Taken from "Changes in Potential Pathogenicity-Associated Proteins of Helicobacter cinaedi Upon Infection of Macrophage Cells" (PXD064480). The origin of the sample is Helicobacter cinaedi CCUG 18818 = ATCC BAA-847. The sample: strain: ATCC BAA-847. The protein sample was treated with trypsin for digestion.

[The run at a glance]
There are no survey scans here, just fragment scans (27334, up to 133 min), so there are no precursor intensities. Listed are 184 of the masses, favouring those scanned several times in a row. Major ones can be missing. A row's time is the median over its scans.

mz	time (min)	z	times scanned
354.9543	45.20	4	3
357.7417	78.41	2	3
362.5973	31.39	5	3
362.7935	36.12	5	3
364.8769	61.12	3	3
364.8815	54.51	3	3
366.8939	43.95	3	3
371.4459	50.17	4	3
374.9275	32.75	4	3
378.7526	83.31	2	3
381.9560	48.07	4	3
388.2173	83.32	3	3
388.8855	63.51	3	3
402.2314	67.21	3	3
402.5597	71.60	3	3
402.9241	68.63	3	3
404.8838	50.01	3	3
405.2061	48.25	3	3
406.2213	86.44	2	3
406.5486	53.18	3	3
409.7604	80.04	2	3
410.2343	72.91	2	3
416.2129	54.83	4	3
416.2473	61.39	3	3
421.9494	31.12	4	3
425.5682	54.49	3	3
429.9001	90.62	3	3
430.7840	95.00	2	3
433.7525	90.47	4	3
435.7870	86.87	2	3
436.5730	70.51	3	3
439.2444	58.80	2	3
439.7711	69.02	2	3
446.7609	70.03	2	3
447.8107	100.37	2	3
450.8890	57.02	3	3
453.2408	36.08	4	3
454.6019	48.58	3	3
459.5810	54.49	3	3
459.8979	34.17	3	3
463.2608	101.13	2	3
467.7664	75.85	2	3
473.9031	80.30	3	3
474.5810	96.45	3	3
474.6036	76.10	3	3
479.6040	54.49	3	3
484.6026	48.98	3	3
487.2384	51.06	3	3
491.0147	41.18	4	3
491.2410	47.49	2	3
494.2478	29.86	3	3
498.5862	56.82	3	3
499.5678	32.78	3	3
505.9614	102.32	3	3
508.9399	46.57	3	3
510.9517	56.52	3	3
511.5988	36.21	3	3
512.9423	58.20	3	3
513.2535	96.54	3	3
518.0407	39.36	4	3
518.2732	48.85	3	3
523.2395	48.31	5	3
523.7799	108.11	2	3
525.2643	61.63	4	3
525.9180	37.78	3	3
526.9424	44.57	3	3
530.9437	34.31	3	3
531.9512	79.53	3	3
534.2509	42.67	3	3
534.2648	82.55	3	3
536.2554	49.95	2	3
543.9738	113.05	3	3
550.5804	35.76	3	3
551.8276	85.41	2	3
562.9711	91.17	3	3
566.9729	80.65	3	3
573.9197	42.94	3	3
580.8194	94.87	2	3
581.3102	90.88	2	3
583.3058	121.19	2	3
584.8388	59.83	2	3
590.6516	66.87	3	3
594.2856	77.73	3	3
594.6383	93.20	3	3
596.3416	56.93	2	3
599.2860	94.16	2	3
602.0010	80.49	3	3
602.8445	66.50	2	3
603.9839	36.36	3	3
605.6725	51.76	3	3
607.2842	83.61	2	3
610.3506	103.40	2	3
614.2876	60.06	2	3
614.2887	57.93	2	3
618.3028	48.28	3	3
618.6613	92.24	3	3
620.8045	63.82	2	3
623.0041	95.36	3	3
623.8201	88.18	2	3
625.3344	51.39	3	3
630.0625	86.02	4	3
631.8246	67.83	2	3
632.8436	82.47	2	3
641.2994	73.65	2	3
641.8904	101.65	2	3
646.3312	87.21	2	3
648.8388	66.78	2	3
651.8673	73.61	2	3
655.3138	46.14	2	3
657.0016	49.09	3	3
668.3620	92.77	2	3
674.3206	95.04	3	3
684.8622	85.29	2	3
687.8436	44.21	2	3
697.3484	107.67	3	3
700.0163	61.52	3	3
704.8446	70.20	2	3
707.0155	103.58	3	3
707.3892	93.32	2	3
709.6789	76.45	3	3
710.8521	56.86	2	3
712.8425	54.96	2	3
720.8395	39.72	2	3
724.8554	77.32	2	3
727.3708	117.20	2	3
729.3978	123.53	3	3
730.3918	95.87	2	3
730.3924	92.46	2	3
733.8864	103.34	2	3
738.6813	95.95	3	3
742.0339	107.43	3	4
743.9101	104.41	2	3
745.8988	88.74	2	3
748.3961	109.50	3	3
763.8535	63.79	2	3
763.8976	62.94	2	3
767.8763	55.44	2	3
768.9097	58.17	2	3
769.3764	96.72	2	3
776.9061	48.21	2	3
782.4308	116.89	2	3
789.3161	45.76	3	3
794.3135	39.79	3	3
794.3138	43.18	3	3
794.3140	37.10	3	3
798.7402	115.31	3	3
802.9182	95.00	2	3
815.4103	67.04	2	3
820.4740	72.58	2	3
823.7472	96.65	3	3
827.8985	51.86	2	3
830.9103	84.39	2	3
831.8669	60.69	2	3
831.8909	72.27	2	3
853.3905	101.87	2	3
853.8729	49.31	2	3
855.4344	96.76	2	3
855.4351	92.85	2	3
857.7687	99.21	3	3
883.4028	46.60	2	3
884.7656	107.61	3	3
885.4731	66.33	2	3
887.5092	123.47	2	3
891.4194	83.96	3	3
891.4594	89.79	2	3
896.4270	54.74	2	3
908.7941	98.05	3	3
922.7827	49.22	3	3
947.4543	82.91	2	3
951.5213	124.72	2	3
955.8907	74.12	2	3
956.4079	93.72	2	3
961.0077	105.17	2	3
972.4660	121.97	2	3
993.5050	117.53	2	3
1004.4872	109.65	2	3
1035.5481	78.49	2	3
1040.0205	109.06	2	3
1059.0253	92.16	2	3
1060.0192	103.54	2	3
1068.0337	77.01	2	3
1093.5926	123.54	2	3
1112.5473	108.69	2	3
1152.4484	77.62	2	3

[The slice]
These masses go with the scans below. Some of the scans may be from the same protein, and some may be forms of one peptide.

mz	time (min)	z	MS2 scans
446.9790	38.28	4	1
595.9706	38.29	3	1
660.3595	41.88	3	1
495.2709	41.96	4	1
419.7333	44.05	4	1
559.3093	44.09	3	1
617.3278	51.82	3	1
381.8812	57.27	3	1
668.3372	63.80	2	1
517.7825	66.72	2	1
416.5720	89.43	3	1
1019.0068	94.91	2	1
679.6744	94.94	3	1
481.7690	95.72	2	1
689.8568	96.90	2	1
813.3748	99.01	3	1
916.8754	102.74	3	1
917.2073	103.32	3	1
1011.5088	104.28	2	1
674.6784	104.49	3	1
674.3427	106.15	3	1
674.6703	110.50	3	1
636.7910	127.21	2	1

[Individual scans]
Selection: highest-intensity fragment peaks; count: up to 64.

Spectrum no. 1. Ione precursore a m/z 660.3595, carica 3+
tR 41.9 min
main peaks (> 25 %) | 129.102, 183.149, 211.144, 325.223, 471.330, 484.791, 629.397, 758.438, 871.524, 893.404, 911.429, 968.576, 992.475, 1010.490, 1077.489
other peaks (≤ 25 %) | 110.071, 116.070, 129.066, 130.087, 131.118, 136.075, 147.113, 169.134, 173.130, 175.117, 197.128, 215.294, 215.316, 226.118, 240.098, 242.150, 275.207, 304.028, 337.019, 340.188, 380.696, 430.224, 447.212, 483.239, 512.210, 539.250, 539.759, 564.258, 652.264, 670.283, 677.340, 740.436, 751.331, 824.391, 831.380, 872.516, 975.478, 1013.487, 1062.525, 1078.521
Annotation:
mz,ion
968.576,y9
129.102,y1-H2O
758.438,y7
183.149,PI-CO internal
484.791,y9++
893.404,b8-H2O
629.397,y6
471.330,y4
992.475,b9-H2O
911.429,b8
211.144,PI internal
1010.490,b9
871.524,y8
325.223,PVK internal
677.340,b6-H2O
147.113,y1
110.071,Imm-H
242.150,b2
824.391,b7
340.188,PIE internal
275.207,y2
447.212,b8-H2O++
740.436,y7-H2O
130.087,y1-NH3
169.134,VP-CO internal
197.128,VP internal
Top hit: IQSQHTESVPIESAPVKK selected as M+1 - secure
Protein: ABC transporter ATP-binding protein (HCBAA847_1352, A0AAI8MJE1)

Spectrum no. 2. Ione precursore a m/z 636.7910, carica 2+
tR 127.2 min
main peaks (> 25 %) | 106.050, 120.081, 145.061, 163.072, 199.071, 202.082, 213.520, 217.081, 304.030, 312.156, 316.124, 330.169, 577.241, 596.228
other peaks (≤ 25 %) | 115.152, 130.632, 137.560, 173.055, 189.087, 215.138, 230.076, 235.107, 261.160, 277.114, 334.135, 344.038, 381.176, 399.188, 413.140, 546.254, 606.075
Annotation: no ion series assigned
Top hit: unassigned

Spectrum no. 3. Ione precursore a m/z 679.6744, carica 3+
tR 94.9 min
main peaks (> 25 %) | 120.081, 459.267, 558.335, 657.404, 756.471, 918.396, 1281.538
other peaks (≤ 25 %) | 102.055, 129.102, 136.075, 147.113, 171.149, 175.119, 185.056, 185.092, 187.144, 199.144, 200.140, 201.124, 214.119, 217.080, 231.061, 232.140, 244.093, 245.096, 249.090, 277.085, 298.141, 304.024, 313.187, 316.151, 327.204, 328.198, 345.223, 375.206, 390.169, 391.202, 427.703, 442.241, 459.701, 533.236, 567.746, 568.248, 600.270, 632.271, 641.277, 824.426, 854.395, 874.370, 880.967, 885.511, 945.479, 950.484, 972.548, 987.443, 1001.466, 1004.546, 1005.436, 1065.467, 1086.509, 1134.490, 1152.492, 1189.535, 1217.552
Annotation:
mz,ion
657.404,y6
558.335,y5
459.267,y4
756.471,y7
120.081,Imm-F
918.396,b7
1281.538,b10
972.548,y9
885.511,y8
880.967,y15++
175.119,y1
171.149,VV-CO internal
459.701,b7++
824.426,y14++
217.080,SE internal
854.395,b7-CH4SO
568.248,b9-H2O++ 13C
277.085,b2
567.746,b9-H2O++
1065.467,b8
249.090,a2
1134.490,b9-H2O
102.055,Imm-E
345.223,y3
327.204,VNI internal
232.140,y2
390.169,b3
442.241,y4-NH3
214.119,VN internal
313.187,VVN internal
1001.466,b8-CH4SO
533.236,b8++
1152.492,b9
298.141,SEV-H2O internal
632.271,b10-H2O++
316.151,SEV internal
199.144,VV internal
641.277,b10++
945.479,y16++
328.198,y3-NH3
Top hit: M[Oxidation]EINREEFSEVVVNIGR - secure
Protein: Small ribosomal subunit protein uS5 (rpsE, A0AAI8MLE8)

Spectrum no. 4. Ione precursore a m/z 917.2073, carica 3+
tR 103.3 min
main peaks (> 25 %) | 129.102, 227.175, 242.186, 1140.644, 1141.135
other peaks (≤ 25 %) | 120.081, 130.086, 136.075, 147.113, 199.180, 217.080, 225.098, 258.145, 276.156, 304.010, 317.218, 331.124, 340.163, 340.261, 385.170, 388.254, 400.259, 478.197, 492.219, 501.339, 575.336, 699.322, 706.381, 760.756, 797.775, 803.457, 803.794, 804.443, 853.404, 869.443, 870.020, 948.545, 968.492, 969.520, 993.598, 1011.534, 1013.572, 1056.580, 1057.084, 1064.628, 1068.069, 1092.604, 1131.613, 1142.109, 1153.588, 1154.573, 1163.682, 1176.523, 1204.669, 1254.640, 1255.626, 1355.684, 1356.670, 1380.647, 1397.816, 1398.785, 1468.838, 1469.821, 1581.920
Annotation:
mz,ion
129.102,y1-H2O
1140.644,y24++
227.175,b2
242.186,y2-H2O
199.180,a2
803.794,y25+++ 13C
1057.084,y22++ 13C
147.113,y1
340.261,b3
317.218,y3
948.545,y20++
575.336,b12-NH3++
1581.920,y16
803.457,y25+++
1056.580,y22++
1131.613,y24-H2O++
1468.838,y15
130.086,y1-NH3
501.339,y5
1397.816,y14
385.170,PASE internal
388.254,y4
258.145,TGV internal
1204.669,y25++
Top hit: ILLKPASEGTGVIAGGSTRPVIELAGIK selected as M+2 - probable
Protein: Small ribosomal subunit protein uS5 (rpsE, A0AAI8MLE8)

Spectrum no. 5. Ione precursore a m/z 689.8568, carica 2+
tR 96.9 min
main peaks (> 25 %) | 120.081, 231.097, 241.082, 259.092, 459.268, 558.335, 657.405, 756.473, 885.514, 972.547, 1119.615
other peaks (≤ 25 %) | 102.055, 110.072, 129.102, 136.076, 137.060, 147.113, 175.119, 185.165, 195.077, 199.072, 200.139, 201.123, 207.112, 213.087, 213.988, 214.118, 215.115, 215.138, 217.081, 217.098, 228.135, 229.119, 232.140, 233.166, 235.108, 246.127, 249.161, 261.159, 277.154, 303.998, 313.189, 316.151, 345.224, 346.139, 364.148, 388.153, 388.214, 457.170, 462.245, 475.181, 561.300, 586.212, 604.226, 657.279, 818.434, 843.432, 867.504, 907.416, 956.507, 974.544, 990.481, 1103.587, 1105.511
Annotation:
mz,ion
657.405,y6
120.081,Imm-F
756.473,y7
972.547,y9
558.335,y5
259.092,b2
885.514,y8
231.097,a2
1119.615,y10
459.268,y4
241.082,b2-H2O
199.072,SE-H2O internal
175.119,y1
232.140,y2
217.098,FS-H2O internal
217.081,SE internal
345.224,y3
207.112,FS-CO internal
388.153,b3-H2O
475.181,b4-H2O
364.148,EFS internal
346.139,EFS-H2O internal
102.055,a1
316.151,SEV internal
235.108,FS internal
201.123,EV-CO internal
604.226,b5-H2O
200.139,NI-CO internal
313.189,VVN internal
229.119,EV internal
228.135,NI internal
214.118,VN internal
215.115,y2-NH3
867.504,y8-H2O
Top hit: EEFSEVVVNIGR selected as M+1 - secure
Protein: Small ribosomal subunit protein uS5 (rpsE, A0AAI8MLE8)

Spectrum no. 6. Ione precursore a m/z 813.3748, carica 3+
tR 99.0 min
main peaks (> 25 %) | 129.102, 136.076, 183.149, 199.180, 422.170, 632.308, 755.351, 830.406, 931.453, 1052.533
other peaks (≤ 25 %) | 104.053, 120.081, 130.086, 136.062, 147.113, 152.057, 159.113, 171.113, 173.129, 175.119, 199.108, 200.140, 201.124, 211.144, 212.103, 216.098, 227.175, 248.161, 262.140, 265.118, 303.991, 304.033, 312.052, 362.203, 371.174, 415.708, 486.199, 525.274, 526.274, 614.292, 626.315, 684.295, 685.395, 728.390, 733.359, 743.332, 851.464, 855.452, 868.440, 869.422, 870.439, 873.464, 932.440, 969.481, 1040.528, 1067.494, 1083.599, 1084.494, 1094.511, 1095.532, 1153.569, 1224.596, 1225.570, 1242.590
Annotation: no ion series assigned
Top hit: unassigned

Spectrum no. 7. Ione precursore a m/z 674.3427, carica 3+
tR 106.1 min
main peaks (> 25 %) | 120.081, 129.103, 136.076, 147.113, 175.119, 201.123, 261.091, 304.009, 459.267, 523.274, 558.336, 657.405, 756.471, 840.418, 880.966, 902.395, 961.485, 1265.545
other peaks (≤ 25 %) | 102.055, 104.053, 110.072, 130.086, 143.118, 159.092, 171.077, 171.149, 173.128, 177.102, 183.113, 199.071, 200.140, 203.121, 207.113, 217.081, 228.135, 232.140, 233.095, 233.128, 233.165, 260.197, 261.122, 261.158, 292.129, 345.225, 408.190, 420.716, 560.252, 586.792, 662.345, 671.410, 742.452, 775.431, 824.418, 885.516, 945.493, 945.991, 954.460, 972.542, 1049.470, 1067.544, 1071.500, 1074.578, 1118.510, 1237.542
Against scan 3, the neutral mass is about 16.00 Da lighter. Recurring here: that scan's y5, y6, y7, y8, y9, y14++, y15++ and y16++. Moved by the same mass: scan 3's b2 to 261.091, b7 to 902.395, b8 to 1049.470, b10 to 1265.545.
Annotation:
mz,ion
657.405,y6
120.081,Imm-F
558.336,y5
1265.545,b10
880.966,y15++
459.267,y4
261.091,b2
902.395,b7
756.471,y7
175.119,y1
233.095,a2
102.055,Imm-E
104.053,Imm-M
945.991,y16++ 13C
345.225,y3
824.418,y14++
1237.542,a10
885.516,y8
217.081,SE internal
1049.470,b8
228.135,IN internal
232.140,y2
972.542,y9
200.140,IN-CO internal
199.071,SE-H2O internal
945.493,y16++
Top hit: MEINREEFSEVVVNIGR - secure
Protein: Small ribosomal subunit protein uS5 (rpsE, A0AAI8MLE8)

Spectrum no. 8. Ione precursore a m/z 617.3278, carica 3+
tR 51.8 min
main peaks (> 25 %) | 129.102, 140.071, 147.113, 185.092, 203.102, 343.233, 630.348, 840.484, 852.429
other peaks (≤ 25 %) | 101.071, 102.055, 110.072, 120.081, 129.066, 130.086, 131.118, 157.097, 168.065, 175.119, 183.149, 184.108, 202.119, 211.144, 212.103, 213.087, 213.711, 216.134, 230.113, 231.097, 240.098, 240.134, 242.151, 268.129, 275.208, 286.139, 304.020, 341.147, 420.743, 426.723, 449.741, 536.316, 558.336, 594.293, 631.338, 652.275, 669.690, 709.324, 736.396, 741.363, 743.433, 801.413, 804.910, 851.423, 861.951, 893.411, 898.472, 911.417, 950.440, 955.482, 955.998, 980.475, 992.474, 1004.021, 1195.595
Annotation:
mz,ion
129.102,y1-H2O
840.484,y8
147.113,y1
343.233,y3
852.429,b16++
630.348,y6
130.086,y1-NH3
893.411,b8-H2O
420.743,y8++
110.072,Imm-H
101.071,Imm-Q
743.433,y7
804.910,y15++
911.417,b8
992.474,b9-H2O
102.055,Imm-E
594.293,b5
242.151,b2
Top hit: IQSQHTESVPIESAPVK - secure
Protein: ABC transporter ATP-binding protein (HCBAA847_1352, A0AAI8MJE1)

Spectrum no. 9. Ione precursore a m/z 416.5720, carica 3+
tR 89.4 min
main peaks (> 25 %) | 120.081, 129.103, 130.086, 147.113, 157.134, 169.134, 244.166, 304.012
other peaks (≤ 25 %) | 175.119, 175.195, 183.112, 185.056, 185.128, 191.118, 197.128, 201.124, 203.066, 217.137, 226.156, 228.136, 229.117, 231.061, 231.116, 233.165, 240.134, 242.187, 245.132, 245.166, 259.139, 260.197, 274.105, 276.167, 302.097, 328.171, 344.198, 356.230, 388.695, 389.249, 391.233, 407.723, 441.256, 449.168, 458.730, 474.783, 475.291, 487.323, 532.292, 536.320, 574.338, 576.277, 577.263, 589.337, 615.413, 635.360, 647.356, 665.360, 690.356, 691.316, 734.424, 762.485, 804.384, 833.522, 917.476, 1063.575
Annotation:
mz,ion
157.134,a2
244.166,y4++
129.103,y1-H2O
147.113,y1
120.081,Imm-F
130.086,y1-NH3
302.097,DDA internal
615.413,y5
532.292,y9++
762.485,y6
260.197,y2
487.323,y4
833.522,y7
185.128,b2
242.187,y2-H2O
474.783,y8++
1063.575,y9
449.168,DDAF internal
356.230,KNI internal
Top hit: AIDDAFKNIIK - secure
Protein: Small ribosomal subunit protein uS5 (rpsE, A0AAI8MLE8)

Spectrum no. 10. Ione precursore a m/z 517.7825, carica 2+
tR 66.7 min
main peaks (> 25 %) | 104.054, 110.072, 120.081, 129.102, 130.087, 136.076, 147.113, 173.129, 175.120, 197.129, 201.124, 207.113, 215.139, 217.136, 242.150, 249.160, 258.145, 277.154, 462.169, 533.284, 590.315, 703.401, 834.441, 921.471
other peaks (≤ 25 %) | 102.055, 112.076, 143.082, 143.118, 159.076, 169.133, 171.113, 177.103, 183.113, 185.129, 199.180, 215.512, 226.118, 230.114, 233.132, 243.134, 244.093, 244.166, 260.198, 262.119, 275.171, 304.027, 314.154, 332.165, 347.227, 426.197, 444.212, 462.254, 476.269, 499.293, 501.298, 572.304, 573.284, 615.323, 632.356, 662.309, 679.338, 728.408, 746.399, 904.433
Annotation:
mz,ion
129.102,y1-H2O
173.129,a2
921.471,y8
147.113,y1
834.441,y7
703.401,y6
201.124,b2
590.315,y5
130.087,y1-NH3
104.054,Imm-M
347.227,y3
573.284,y5-NH3
462.254,y4
314.154,b3-H2O
572.304,y5-H2O
444.212,IQDS internal
260.198,y2
183.113,b2-H2O
332.165,b3
Top hit: LSMIQDSIK - secure
Protein: ABC transporter ATP-binding protein (HCBAA847_1352, A0AAI8MJE1)

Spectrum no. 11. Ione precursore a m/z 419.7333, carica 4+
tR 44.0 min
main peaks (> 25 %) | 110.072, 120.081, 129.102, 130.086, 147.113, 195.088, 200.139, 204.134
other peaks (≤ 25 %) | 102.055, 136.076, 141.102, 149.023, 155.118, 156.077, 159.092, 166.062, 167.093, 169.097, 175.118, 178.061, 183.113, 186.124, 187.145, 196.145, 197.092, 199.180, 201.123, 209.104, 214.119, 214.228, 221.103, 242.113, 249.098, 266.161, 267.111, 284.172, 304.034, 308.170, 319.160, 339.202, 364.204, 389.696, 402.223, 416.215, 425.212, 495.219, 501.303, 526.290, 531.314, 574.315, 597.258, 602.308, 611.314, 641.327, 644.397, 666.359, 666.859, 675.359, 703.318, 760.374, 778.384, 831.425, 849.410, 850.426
Annotation:
mz,ion
129.102,y1-H2O
110.072,Imm-H
147.113,y1
130.086,y1-NH3
641.327,y5
284.172,y2
675.359,y12++
778.384,y6
849.410,y7
611.314,y11++
266.161,y2-H2O
186.124,a2
602.308,y11-H2O++
389.696,y6++
495.219,HDIE internal
526.290,y4
425.212,y7++
666.859,y12-NH3++
214.119,b2
666.359,y12-H2O++
760.374,y6-H2O
831.425,y7-H2O
416.215,y7-H2O++
197.092,b2-NH3
102.055,Imm-E
Top hit: VNIKGTTIAHDIEHK - secure
Protein: Small ribosomal subunit protein uS5 (rpsE, A0AAI8MLE8)

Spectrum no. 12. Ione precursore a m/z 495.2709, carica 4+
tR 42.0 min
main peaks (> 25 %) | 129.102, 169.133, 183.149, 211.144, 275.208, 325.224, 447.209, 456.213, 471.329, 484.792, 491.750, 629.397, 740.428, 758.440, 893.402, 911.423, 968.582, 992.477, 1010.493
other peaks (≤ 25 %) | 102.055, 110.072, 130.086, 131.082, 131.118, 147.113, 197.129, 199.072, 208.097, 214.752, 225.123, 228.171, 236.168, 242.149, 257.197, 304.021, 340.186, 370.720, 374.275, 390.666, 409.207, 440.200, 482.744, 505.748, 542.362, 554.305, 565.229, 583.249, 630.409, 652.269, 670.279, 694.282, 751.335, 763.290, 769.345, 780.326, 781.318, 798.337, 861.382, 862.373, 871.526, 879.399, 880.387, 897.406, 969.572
Relative to scan 8, the neutral mass is about 128.09 Da heavier. The peaks in common include that scan's b2, b8 and y1. Shifted by that mass, divided by the ion's charge: scan 8's y3 to 471.329 (y4 here), y6 to 758.440 (y7 here), y7 to 871.526 (y8 here), y8 to 968.582 (y9 here), y8++ to 484.792 (y9++ here).
Annotation:
mz,ion
471.329,y4
758.440,y7
129.102,y1-H2O
183.149,PI-CO internal
629.397,y6
275.208,y2
325.224,PVK internal
484.792,y9++
1010.493,b9
992.477,b9-H2O
968.582,y9
211.144,PI internal
911.423,b8
740.428,y7-H2O
893.402,b8-H2O
456.213,b8++
169.133,VP-CO internal
447.209,b8-H2O++
242.149,b2
236.168,y4++
871.526,y8
340.186,PIE internal
102.055,Imm-E
197.129,VP internal
542.362,y5
147.113,y1
110.072,Imm-H
257.197,y2-H2O
370.720,y7-H2O++
374.275,y3
130.086,y1-NH3
505.748,b9++
225.123,b2-NH3
228.171,VK internal
Top hit: IQSQHTESVPIESAPVKK - secure
Protein: ABC transporter ATP-binding protein (HCBAA847_1352, A0AAI8MJE1)

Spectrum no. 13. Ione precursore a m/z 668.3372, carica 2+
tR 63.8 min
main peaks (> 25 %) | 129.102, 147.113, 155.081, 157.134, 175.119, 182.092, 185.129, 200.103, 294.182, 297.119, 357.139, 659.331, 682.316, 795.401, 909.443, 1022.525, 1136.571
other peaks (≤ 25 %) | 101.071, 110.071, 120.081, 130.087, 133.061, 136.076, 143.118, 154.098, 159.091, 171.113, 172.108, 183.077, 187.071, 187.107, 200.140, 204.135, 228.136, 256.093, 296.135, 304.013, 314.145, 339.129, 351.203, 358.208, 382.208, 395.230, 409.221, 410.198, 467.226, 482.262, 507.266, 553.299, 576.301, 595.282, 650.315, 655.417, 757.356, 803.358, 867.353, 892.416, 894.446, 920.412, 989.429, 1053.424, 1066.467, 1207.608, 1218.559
Annotation:
mz,ion
682.316,y5
909.443,y7
297.119,b3-NH3
1136.571,y9
795.401,y6
659.331,parent-H2O++
1022.525,y8
175.119,y1
200.103,b2
182.092,b2-H2O
172.108,a2
136.076,Imm-Y
467.226,y3
183.077,b2-NH3
314.145,b3
892.416,y7-NH3
296.135,b3-H2O
595.282,y4
101.071,a1
1207.608,y10
228.136,NL internal
200.140,NL-CO internal
409.221,b4-H2O
Top hit: QANLNISQYER - secure
Protein: ABC transporter ATP-binding protein (HCBAA847_1352, A0AAI8MJE1)

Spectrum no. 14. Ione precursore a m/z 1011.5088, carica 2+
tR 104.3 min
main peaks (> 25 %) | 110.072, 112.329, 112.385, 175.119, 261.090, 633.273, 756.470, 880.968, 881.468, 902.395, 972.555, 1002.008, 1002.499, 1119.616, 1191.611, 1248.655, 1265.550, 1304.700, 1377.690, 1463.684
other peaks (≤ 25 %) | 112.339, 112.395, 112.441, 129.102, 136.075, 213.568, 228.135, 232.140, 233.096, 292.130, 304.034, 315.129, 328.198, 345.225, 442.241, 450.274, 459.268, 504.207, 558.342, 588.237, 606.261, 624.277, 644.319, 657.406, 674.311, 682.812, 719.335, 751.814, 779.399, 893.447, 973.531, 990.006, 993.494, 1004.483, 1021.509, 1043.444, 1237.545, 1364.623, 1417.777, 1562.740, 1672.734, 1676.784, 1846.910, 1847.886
Annotation:
mz,ion
1002.499,parent-NH3++
881.468,y15++ 13C
880.968,y15++
1119.616,y10
175.119,y1
261.090,b2
1377.690,y12
1265.550,b10
1002.008,parent-H2O++
1248.655,y11
972.555,y9
633.273,b10++
756.470,y7
1463.684,b12
902.395,b7
1364.623,b11
459.268,y4
1562.740,b13
682.812,b11++
644.319,b5
228.135,IN internal
345.225,y3
1846.910,b16
558.342,y5
232.140,y2
657.406,y6
328.198,y3-NH3
1676.784,b14
233.096,a2
442.241,y4-NH3
1237.545,a10
624.277,b10-H2O++
Top hit: MEINREEFSEVVVNIGR selected as M+1 - secure
Protein: Small ribosomal subunit protein uS5 (rpsE, A0AAI8MLE8)

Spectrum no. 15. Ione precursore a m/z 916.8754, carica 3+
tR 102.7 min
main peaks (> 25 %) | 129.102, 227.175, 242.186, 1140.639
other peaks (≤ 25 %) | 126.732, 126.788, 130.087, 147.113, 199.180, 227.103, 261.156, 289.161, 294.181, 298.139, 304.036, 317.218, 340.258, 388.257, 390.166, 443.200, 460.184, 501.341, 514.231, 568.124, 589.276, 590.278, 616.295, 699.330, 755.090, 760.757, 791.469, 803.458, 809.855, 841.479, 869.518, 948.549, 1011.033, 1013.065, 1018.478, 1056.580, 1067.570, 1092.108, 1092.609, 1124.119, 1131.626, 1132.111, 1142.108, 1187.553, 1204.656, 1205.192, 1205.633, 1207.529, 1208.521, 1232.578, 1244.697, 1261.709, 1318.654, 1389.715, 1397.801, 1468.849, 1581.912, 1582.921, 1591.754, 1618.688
Annotation:
mz,ion
1140.639,y24++
129.102,y1-H2O
227.175,b2
242.186,y2-H2O
199.180,a2
1131.626,y24-H2O++
1132.111,y24-NH3++
948.549,y20++
147.113,y1
340.258,b3
803.458,y25+++
1056.580,y22++
1092.609,y23++ 13C
1468.849,y15
317.218,y3
130.087,y1-NH3
1092.108,y23++
1582.921,y16 13C
1244.697,b26++
1204.656,y25++
1013.065,y21++
1581.912,y16
791.469,y16++
1397.801,y14
388.257,y4
501.341,y5
869.518,y18++
1124.119,b23++
Top hit: ILLKPASEGTGVIAGGSTRPVIELAGIK selected as M+1 - secure
Protein: Small ribosomal subunit protein uS5 (rpsE, A0AAI8MLE8)

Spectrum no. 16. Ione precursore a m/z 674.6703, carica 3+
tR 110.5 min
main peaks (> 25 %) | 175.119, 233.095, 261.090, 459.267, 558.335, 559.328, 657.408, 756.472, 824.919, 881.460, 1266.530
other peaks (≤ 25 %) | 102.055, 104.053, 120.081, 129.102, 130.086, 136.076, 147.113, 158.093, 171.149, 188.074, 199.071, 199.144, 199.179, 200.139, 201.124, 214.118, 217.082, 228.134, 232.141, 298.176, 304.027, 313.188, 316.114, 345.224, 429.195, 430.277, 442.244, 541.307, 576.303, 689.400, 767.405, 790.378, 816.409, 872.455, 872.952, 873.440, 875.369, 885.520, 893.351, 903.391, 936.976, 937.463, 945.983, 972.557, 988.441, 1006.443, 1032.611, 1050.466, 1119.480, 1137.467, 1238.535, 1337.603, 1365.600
Relative to scan 7, the neutral mass is about 0.98 Da heavier. Shared peaks include that scan's y1, y2, y3, y4, y5, y6, y7 and y8. Moved by the same mass, divided by the ion's charge: that scan's b7 to 903.391, b8 to 1050.466, b10 to 1266.530, y14++ to 824.919, y15++ to 881.460.
Annotation:
mz,ion
558.335,y5
657.408,y6
881.460,y15++
1266.530,b10
459.267,y4
261.090,b2
233.095,a2
824.919,y14++
756.472,y7
175.119,y1
120.081,Imm-F
104.053,Imm-M
945.983,y16++
767.405,y13++
1050.466,b8
885.520,y8
171.149,VV-CO internal
1365.600,b11
1238.535,a10
903.391,b7
872.952,y15-NH3++
345.224,y3
816.409,y14-NH3++
232.141,y2
214.118,VN internal
442.244,y4-NH3
200.139,NI-CO internal
872.455,y15-H2O++
199.144,VV internal
102.055,Imm-E
313.188,VVN internal
217.082,SE internal
158.093,y1-NH3
937.463,y16-NH3++
1119.480,b9-H2O
1337.603,a11
228.134,NI internal
541.307,y5-NH3
199.071,SE-H2O internal
936.976,y16-H2O++
Top hit: MEIN[Deamidated]REEFSEVVVNIGR - secure
Protein: Small ribosomal subunit protein uS5 (rpsE, A0AAI8MLE8)

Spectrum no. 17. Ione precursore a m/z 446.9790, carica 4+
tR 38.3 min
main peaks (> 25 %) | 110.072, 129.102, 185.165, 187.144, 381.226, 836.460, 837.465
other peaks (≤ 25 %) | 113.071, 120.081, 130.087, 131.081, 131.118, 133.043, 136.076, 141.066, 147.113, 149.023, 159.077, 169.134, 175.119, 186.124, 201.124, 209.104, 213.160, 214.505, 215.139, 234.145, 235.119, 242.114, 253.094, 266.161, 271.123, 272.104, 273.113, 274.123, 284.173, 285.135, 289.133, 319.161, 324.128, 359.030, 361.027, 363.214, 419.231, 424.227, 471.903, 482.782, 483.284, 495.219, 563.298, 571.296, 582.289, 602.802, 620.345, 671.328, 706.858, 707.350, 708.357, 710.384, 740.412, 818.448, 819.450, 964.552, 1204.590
Annotation:
mz,ion
129.102,y1-H2O
110.072,Imm-H
130.087,y1-NH3
147.113,y1
582.289,y5
131.081,a2
563.298,b6-H2O
136.076,Imm-Y
671.328,y11++
159.077,b2
234.145,y2
602.802,y10++
424.227,y7++
710.384,y6
1204.590,y10
242.114,b3-H2O
495.219,HDIE internal
141.066,b2-H2O
Top hit: GTTIAHDIEHKYNASK - secure
Protein: Small ribosomal subunit protein uS5 (rpsE, A0AAI8MLE8)

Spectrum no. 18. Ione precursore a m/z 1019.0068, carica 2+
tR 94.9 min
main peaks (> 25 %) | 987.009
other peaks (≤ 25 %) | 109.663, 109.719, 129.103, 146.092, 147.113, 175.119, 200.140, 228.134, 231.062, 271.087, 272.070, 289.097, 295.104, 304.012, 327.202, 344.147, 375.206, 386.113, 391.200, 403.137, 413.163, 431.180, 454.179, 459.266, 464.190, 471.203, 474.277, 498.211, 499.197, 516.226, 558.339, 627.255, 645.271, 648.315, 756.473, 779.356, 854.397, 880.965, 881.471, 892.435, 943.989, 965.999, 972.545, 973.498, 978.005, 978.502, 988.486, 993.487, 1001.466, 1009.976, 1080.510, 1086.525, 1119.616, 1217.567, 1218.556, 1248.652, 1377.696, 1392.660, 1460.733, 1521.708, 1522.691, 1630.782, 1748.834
The same neutral mass as scan 3, at another charge and at about the same time. The peaks in common include scan 3's y1, y4, y5, y7, y9 and y15++.
Annotation:
mz,ion
987.009,parent-CH4SO++
881.471,y15++ 13C
880.965,y15++
175.119,y1
1119.616,y10
756.473,y7
972.545,y9
1248.652,y11
459.266,y4
1377.696,y12
558.339,y5
1001.466,b8-CH4SO
854.397,b7-CH4SO
Top hit: M[Oxidation]EINREEFSEVVVNIGR - probable
Protein: Small ribosomal subunit protein uS5 (rpsE, A0AAI8MLE8)
Likely interfering peptide: QC[Carbamidomethyl]NLEPSQSTLMALC[Carbamidomethyl]ER/2 at m/z 1018.96, with b2 289.097, b3 403.137, y3 464.190, b4 516.226, y5 648.315, y6 779.356, y7 892.435, y8 993.487, y9 1080.510, y12 1392.660, y13 1521.708, y15 1748.834

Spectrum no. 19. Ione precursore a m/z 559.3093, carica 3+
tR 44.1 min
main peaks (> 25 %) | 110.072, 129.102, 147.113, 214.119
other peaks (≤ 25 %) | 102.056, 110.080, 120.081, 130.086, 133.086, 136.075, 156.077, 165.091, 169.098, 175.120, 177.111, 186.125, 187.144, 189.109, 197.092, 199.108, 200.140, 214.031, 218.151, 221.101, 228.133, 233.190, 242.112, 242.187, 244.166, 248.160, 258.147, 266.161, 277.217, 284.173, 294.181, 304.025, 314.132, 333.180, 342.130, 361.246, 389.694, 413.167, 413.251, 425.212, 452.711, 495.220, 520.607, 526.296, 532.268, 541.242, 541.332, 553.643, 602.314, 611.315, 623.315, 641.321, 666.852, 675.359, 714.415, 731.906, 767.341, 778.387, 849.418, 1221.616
Same neutral mass as scan 11, at another charge and at about the same time. Recurring here: scan 11's y4, y5, y6, y6++, y7, y7++, y11++ and y12++.
Annotation:
mz,ion
129.102,y1-H2O
110.072,Imm-H
214.119,b2
147.113,y1
130.086,y1-NH3
675.359,y12++
284.173,y2
849.418,y7
200.140,NI-CO internal
641.321,y5
197.092,b2-NH3
526.296,y4
611.315,y11++
778.387,y6
266.161,y2-H2O
1221.616,y11
623.315,y5-H2O
602.314,y11-H2O++
714.415,b7
553.643,parent-NH3+++
495.220,HDIE internal
731.906,y13++
242.187,IK internal
425.212,y7++
666.852,y12-NH3++
228.133,NI internal
102.056,Imm-E
413.251,NIKG internal
186.125,a2
389.694,y6++
Top hit: VNIKGTTIAHDIEHK - secure
Protein: Small ribosomal subunit protein uS5 (rpsE, A0AAI8MLE8)

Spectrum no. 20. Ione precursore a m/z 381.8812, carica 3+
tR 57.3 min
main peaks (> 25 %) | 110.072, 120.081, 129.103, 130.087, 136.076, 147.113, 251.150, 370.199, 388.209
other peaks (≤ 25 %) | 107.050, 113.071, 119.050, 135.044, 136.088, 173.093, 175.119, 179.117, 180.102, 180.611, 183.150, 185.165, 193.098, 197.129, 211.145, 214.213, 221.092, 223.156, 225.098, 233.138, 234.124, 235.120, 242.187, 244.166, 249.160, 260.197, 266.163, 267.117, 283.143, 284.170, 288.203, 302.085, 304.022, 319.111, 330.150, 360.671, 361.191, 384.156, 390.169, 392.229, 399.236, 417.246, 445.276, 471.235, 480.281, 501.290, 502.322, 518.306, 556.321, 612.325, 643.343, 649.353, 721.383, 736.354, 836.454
Annotation:
mz,ion
136.076,Imm-Y
370.199,b3-H2O
129.103,y1-H2O
110.072,Imm-H
251.150,b2
147.113,y1
130.087,y1-NH3
388.209,b3
260.197,y2
480.281,y4
643.343,y5
384.156,YGY internal
223.156,a2
471.235,HIYG internal
361.191,b6++
193.098,YG-CO internal
221.092,YG internal
233.138,b2-H2O
242.187,y2-H2O
721.383,b6
501.290,b4
Top hit: HLHIYGYLK - secure
Protein: ABC transporter ATP-binding protein (HCBAA847_1352, A0AAI8MJE1)

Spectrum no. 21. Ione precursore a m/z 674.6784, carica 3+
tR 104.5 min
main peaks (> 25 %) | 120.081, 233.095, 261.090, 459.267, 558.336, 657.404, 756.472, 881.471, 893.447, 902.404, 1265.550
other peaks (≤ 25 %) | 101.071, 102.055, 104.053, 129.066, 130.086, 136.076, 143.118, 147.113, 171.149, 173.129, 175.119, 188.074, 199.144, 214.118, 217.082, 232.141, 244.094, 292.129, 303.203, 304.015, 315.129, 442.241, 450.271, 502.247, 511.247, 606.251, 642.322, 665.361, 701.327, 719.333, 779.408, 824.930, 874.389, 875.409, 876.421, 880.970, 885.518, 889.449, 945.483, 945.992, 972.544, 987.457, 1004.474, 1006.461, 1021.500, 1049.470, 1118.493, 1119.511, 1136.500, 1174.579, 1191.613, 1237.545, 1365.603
Annotation:
mz,ion
657.404,y6
558.336,y5
459.267,y4
756.472,y7
1265.550,b10
120.081,Imm-F
261.090,b2
881.471,y15++ 13C
902.404,b7
233.095,a2
880.970,y15++
104.053,Imm-M
945.992,y16++ 13C
171.149,VV-CO internal
1049.470,b8
175.119,y1
885.518,y8
972.544,y9
1237.545,a10
232.141,y2
945.483,y16++
102.055,Imm-E
442.241,y4-NH3
1136.500,b9
199.144,VV internal
214.118,VN internal
1118.493,b9-H2O
217.082,SE internal
Top hit: MEINREEFSEVVVNIGR selected as M+1 - secure
Protein: Small ribosomal subunit protein uS5 (rpsE, A0AAI8MLE8)

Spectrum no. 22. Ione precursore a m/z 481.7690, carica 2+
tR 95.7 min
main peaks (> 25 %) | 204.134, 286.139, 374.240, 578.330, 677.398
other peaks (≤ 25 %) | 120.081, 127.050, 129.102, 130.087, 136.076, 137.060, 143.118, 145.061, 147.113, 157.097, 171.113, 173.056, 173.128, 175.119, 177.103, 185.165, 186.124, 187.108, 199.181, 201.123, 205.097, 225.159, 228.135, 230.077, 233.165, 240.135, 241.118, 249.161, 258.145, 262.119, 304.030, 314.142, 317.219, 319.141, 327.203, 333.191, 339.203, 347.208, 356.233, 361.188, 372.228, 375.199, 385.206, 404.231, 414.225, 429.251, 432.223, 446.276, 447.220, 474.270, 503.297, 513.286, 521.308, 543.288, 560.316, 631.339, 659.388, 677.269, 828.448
Annotation:
mz,ion
578.330,y6
677.398,y7
286.139,b3
204.134,y2
374.240,y4
258.145,a3
262.119,GFG internal
521.308,y5
173.056,b2
120.081,Imm-F
317.219,y3
129.102,y1-H2O
147.113,y1
375.199,GFGL internal
186.124,y2-H2O
361.188,VGFG internal
205.097,GF internal
143.118,GL-CO internal
339.203,y7++
130.087,y1-NH3
145.061,a2
171.113,GL internal
177.103,GF-CO internal
327.203,GLVG internal
157.097,VG internal
187.108,y2-NH3
385.206,b4
228.135,GLG internal
Top hit: N[Deamidated]GLVGFGLGK - secure
Protein: Small ribosomal subunit protein uS5 (rpsE, A0AAI8MLE8)

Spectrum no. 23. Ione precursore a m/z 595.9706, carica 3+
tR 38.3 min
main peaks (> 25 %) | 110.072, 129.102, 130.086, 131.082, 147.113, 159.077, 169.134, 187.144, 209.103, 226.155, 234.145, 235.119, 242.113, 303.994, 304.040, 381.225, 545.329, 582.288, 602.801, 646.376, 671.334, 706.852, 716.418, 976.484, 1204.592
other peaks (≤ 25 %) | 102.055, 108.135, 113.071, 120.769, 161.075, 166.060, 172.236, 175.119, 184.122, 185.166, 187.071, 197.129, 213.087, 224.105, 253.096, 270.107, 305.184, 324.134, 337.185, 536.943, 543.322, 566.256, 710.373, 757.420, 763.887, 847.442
Annotation:
mz,ion
110.072,Imm-H
129.102,y1-H2O
706.852,y12++
242.113,b3-H2O
671.334,y11++
159.077,b2
147.113,y1
976.484,y8
209.103,AH internal
582.288,y5
130.086,y1-NH3
602.801,y10++
131.082,a2
234.145,y2
1204.592,y10
847.442,y7
253.096,HD internal
305.184,y3
102.055,Imm-E
Top hit: GTTIAHDIEHKYNASK selected as M+1 - secure
Protein: Small ribosomal subunit protein uS5 (rpsE, A0AAI8MLE8)

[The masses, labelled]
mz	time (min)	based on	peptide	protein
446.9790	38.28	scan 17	GTTIAHDIEHKYNASK	rpsE
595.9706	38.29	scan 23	GTTIAHDIEHKYNASK selected as M+1	rpsE
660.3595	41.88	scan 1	IQSQHTESVPIESAPVKK selected as M+1	ABC transporter ATP-binding protein (A0AAI8MJE1)
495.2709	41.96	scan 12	IQSQHTESVPIESAPVKK	ABC transporter ATP-binding protein (A0AAI8MJE1)
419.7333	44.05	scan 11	VNIKGTTIAHDIEHK	rpsE
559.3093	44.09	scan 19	VNIKGTTIAHDIEHK	rpsE
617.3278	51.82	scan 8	IQSQHTESVPIESAPVK	ABC transporter ATP-binding protein (A0AAI8MJE1)
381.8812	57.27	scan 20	HLHIYGYLK	ABC transporter ATP-binding protein (A0AAI8MJE1)
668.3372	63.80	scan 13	QANLNISQYER	ABC transporter ATP-binding protein (A0AAI8MJE1)
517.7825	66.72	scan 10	LSMIQDSIK	ABC transporter ATP-binding protein (A0AAI8MJE1)
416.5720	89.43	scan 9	AIDDAFKNIIK	rpsE
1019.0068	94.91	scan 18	M[Oxidation]EINREEFSEVVVNIGR	rpsE
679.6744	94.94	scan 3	M[Oxidation]EINREEFSEVVVNIGR	rpsE
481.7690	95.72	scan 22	N[Deamidated]GLVGFGLGK	rpsE
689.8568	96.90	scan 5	EEFSEVVVNIGR selected as M+1	rpsE
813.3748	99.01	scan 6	unknown	-
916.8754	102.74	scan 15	ILLKPASEGTGVIAGGSTRPVIELAGIK selected as M+1	rpsE
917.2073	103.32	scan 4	ILLKPASEGTGVIAGGSTRPVIELAGIK selected as M+2	rpsE
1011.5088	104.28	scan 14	MEINREEFSEVVVNIGR selected as M+1	rpsE
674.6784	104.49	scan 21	MEINREEFSEVVVNIGR selected as M+1	rpsE
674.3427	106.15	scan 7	MEINREEFSEVVVNIGR	rpsE
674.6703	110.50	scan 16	MEIN[Deamidated]REEFSEVVVNIGR	rpsE
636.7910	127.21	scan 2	unknown	-

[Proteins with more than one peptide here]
- Scans 1, 8, 10, 12, 13 and 20: 5 peptides of ABC transporter ATP-binding protein (HCBAA847_1352, A0AAI8MJE1). These scans cover residues 21-31, 108-116, 436-444 and 569-586 of its 662 residues.
- Scans 3, 4, 5, 7, 9, 11, 14, 15, 16, 17, 18, 19, 21, 22 and 23: 7 peptides of Small ribosomal subunit protein uS5 (rpsE, A0AAI8MLE8). These scans cover residues 1-17, 40-49 and 60-118 of its 146 residues.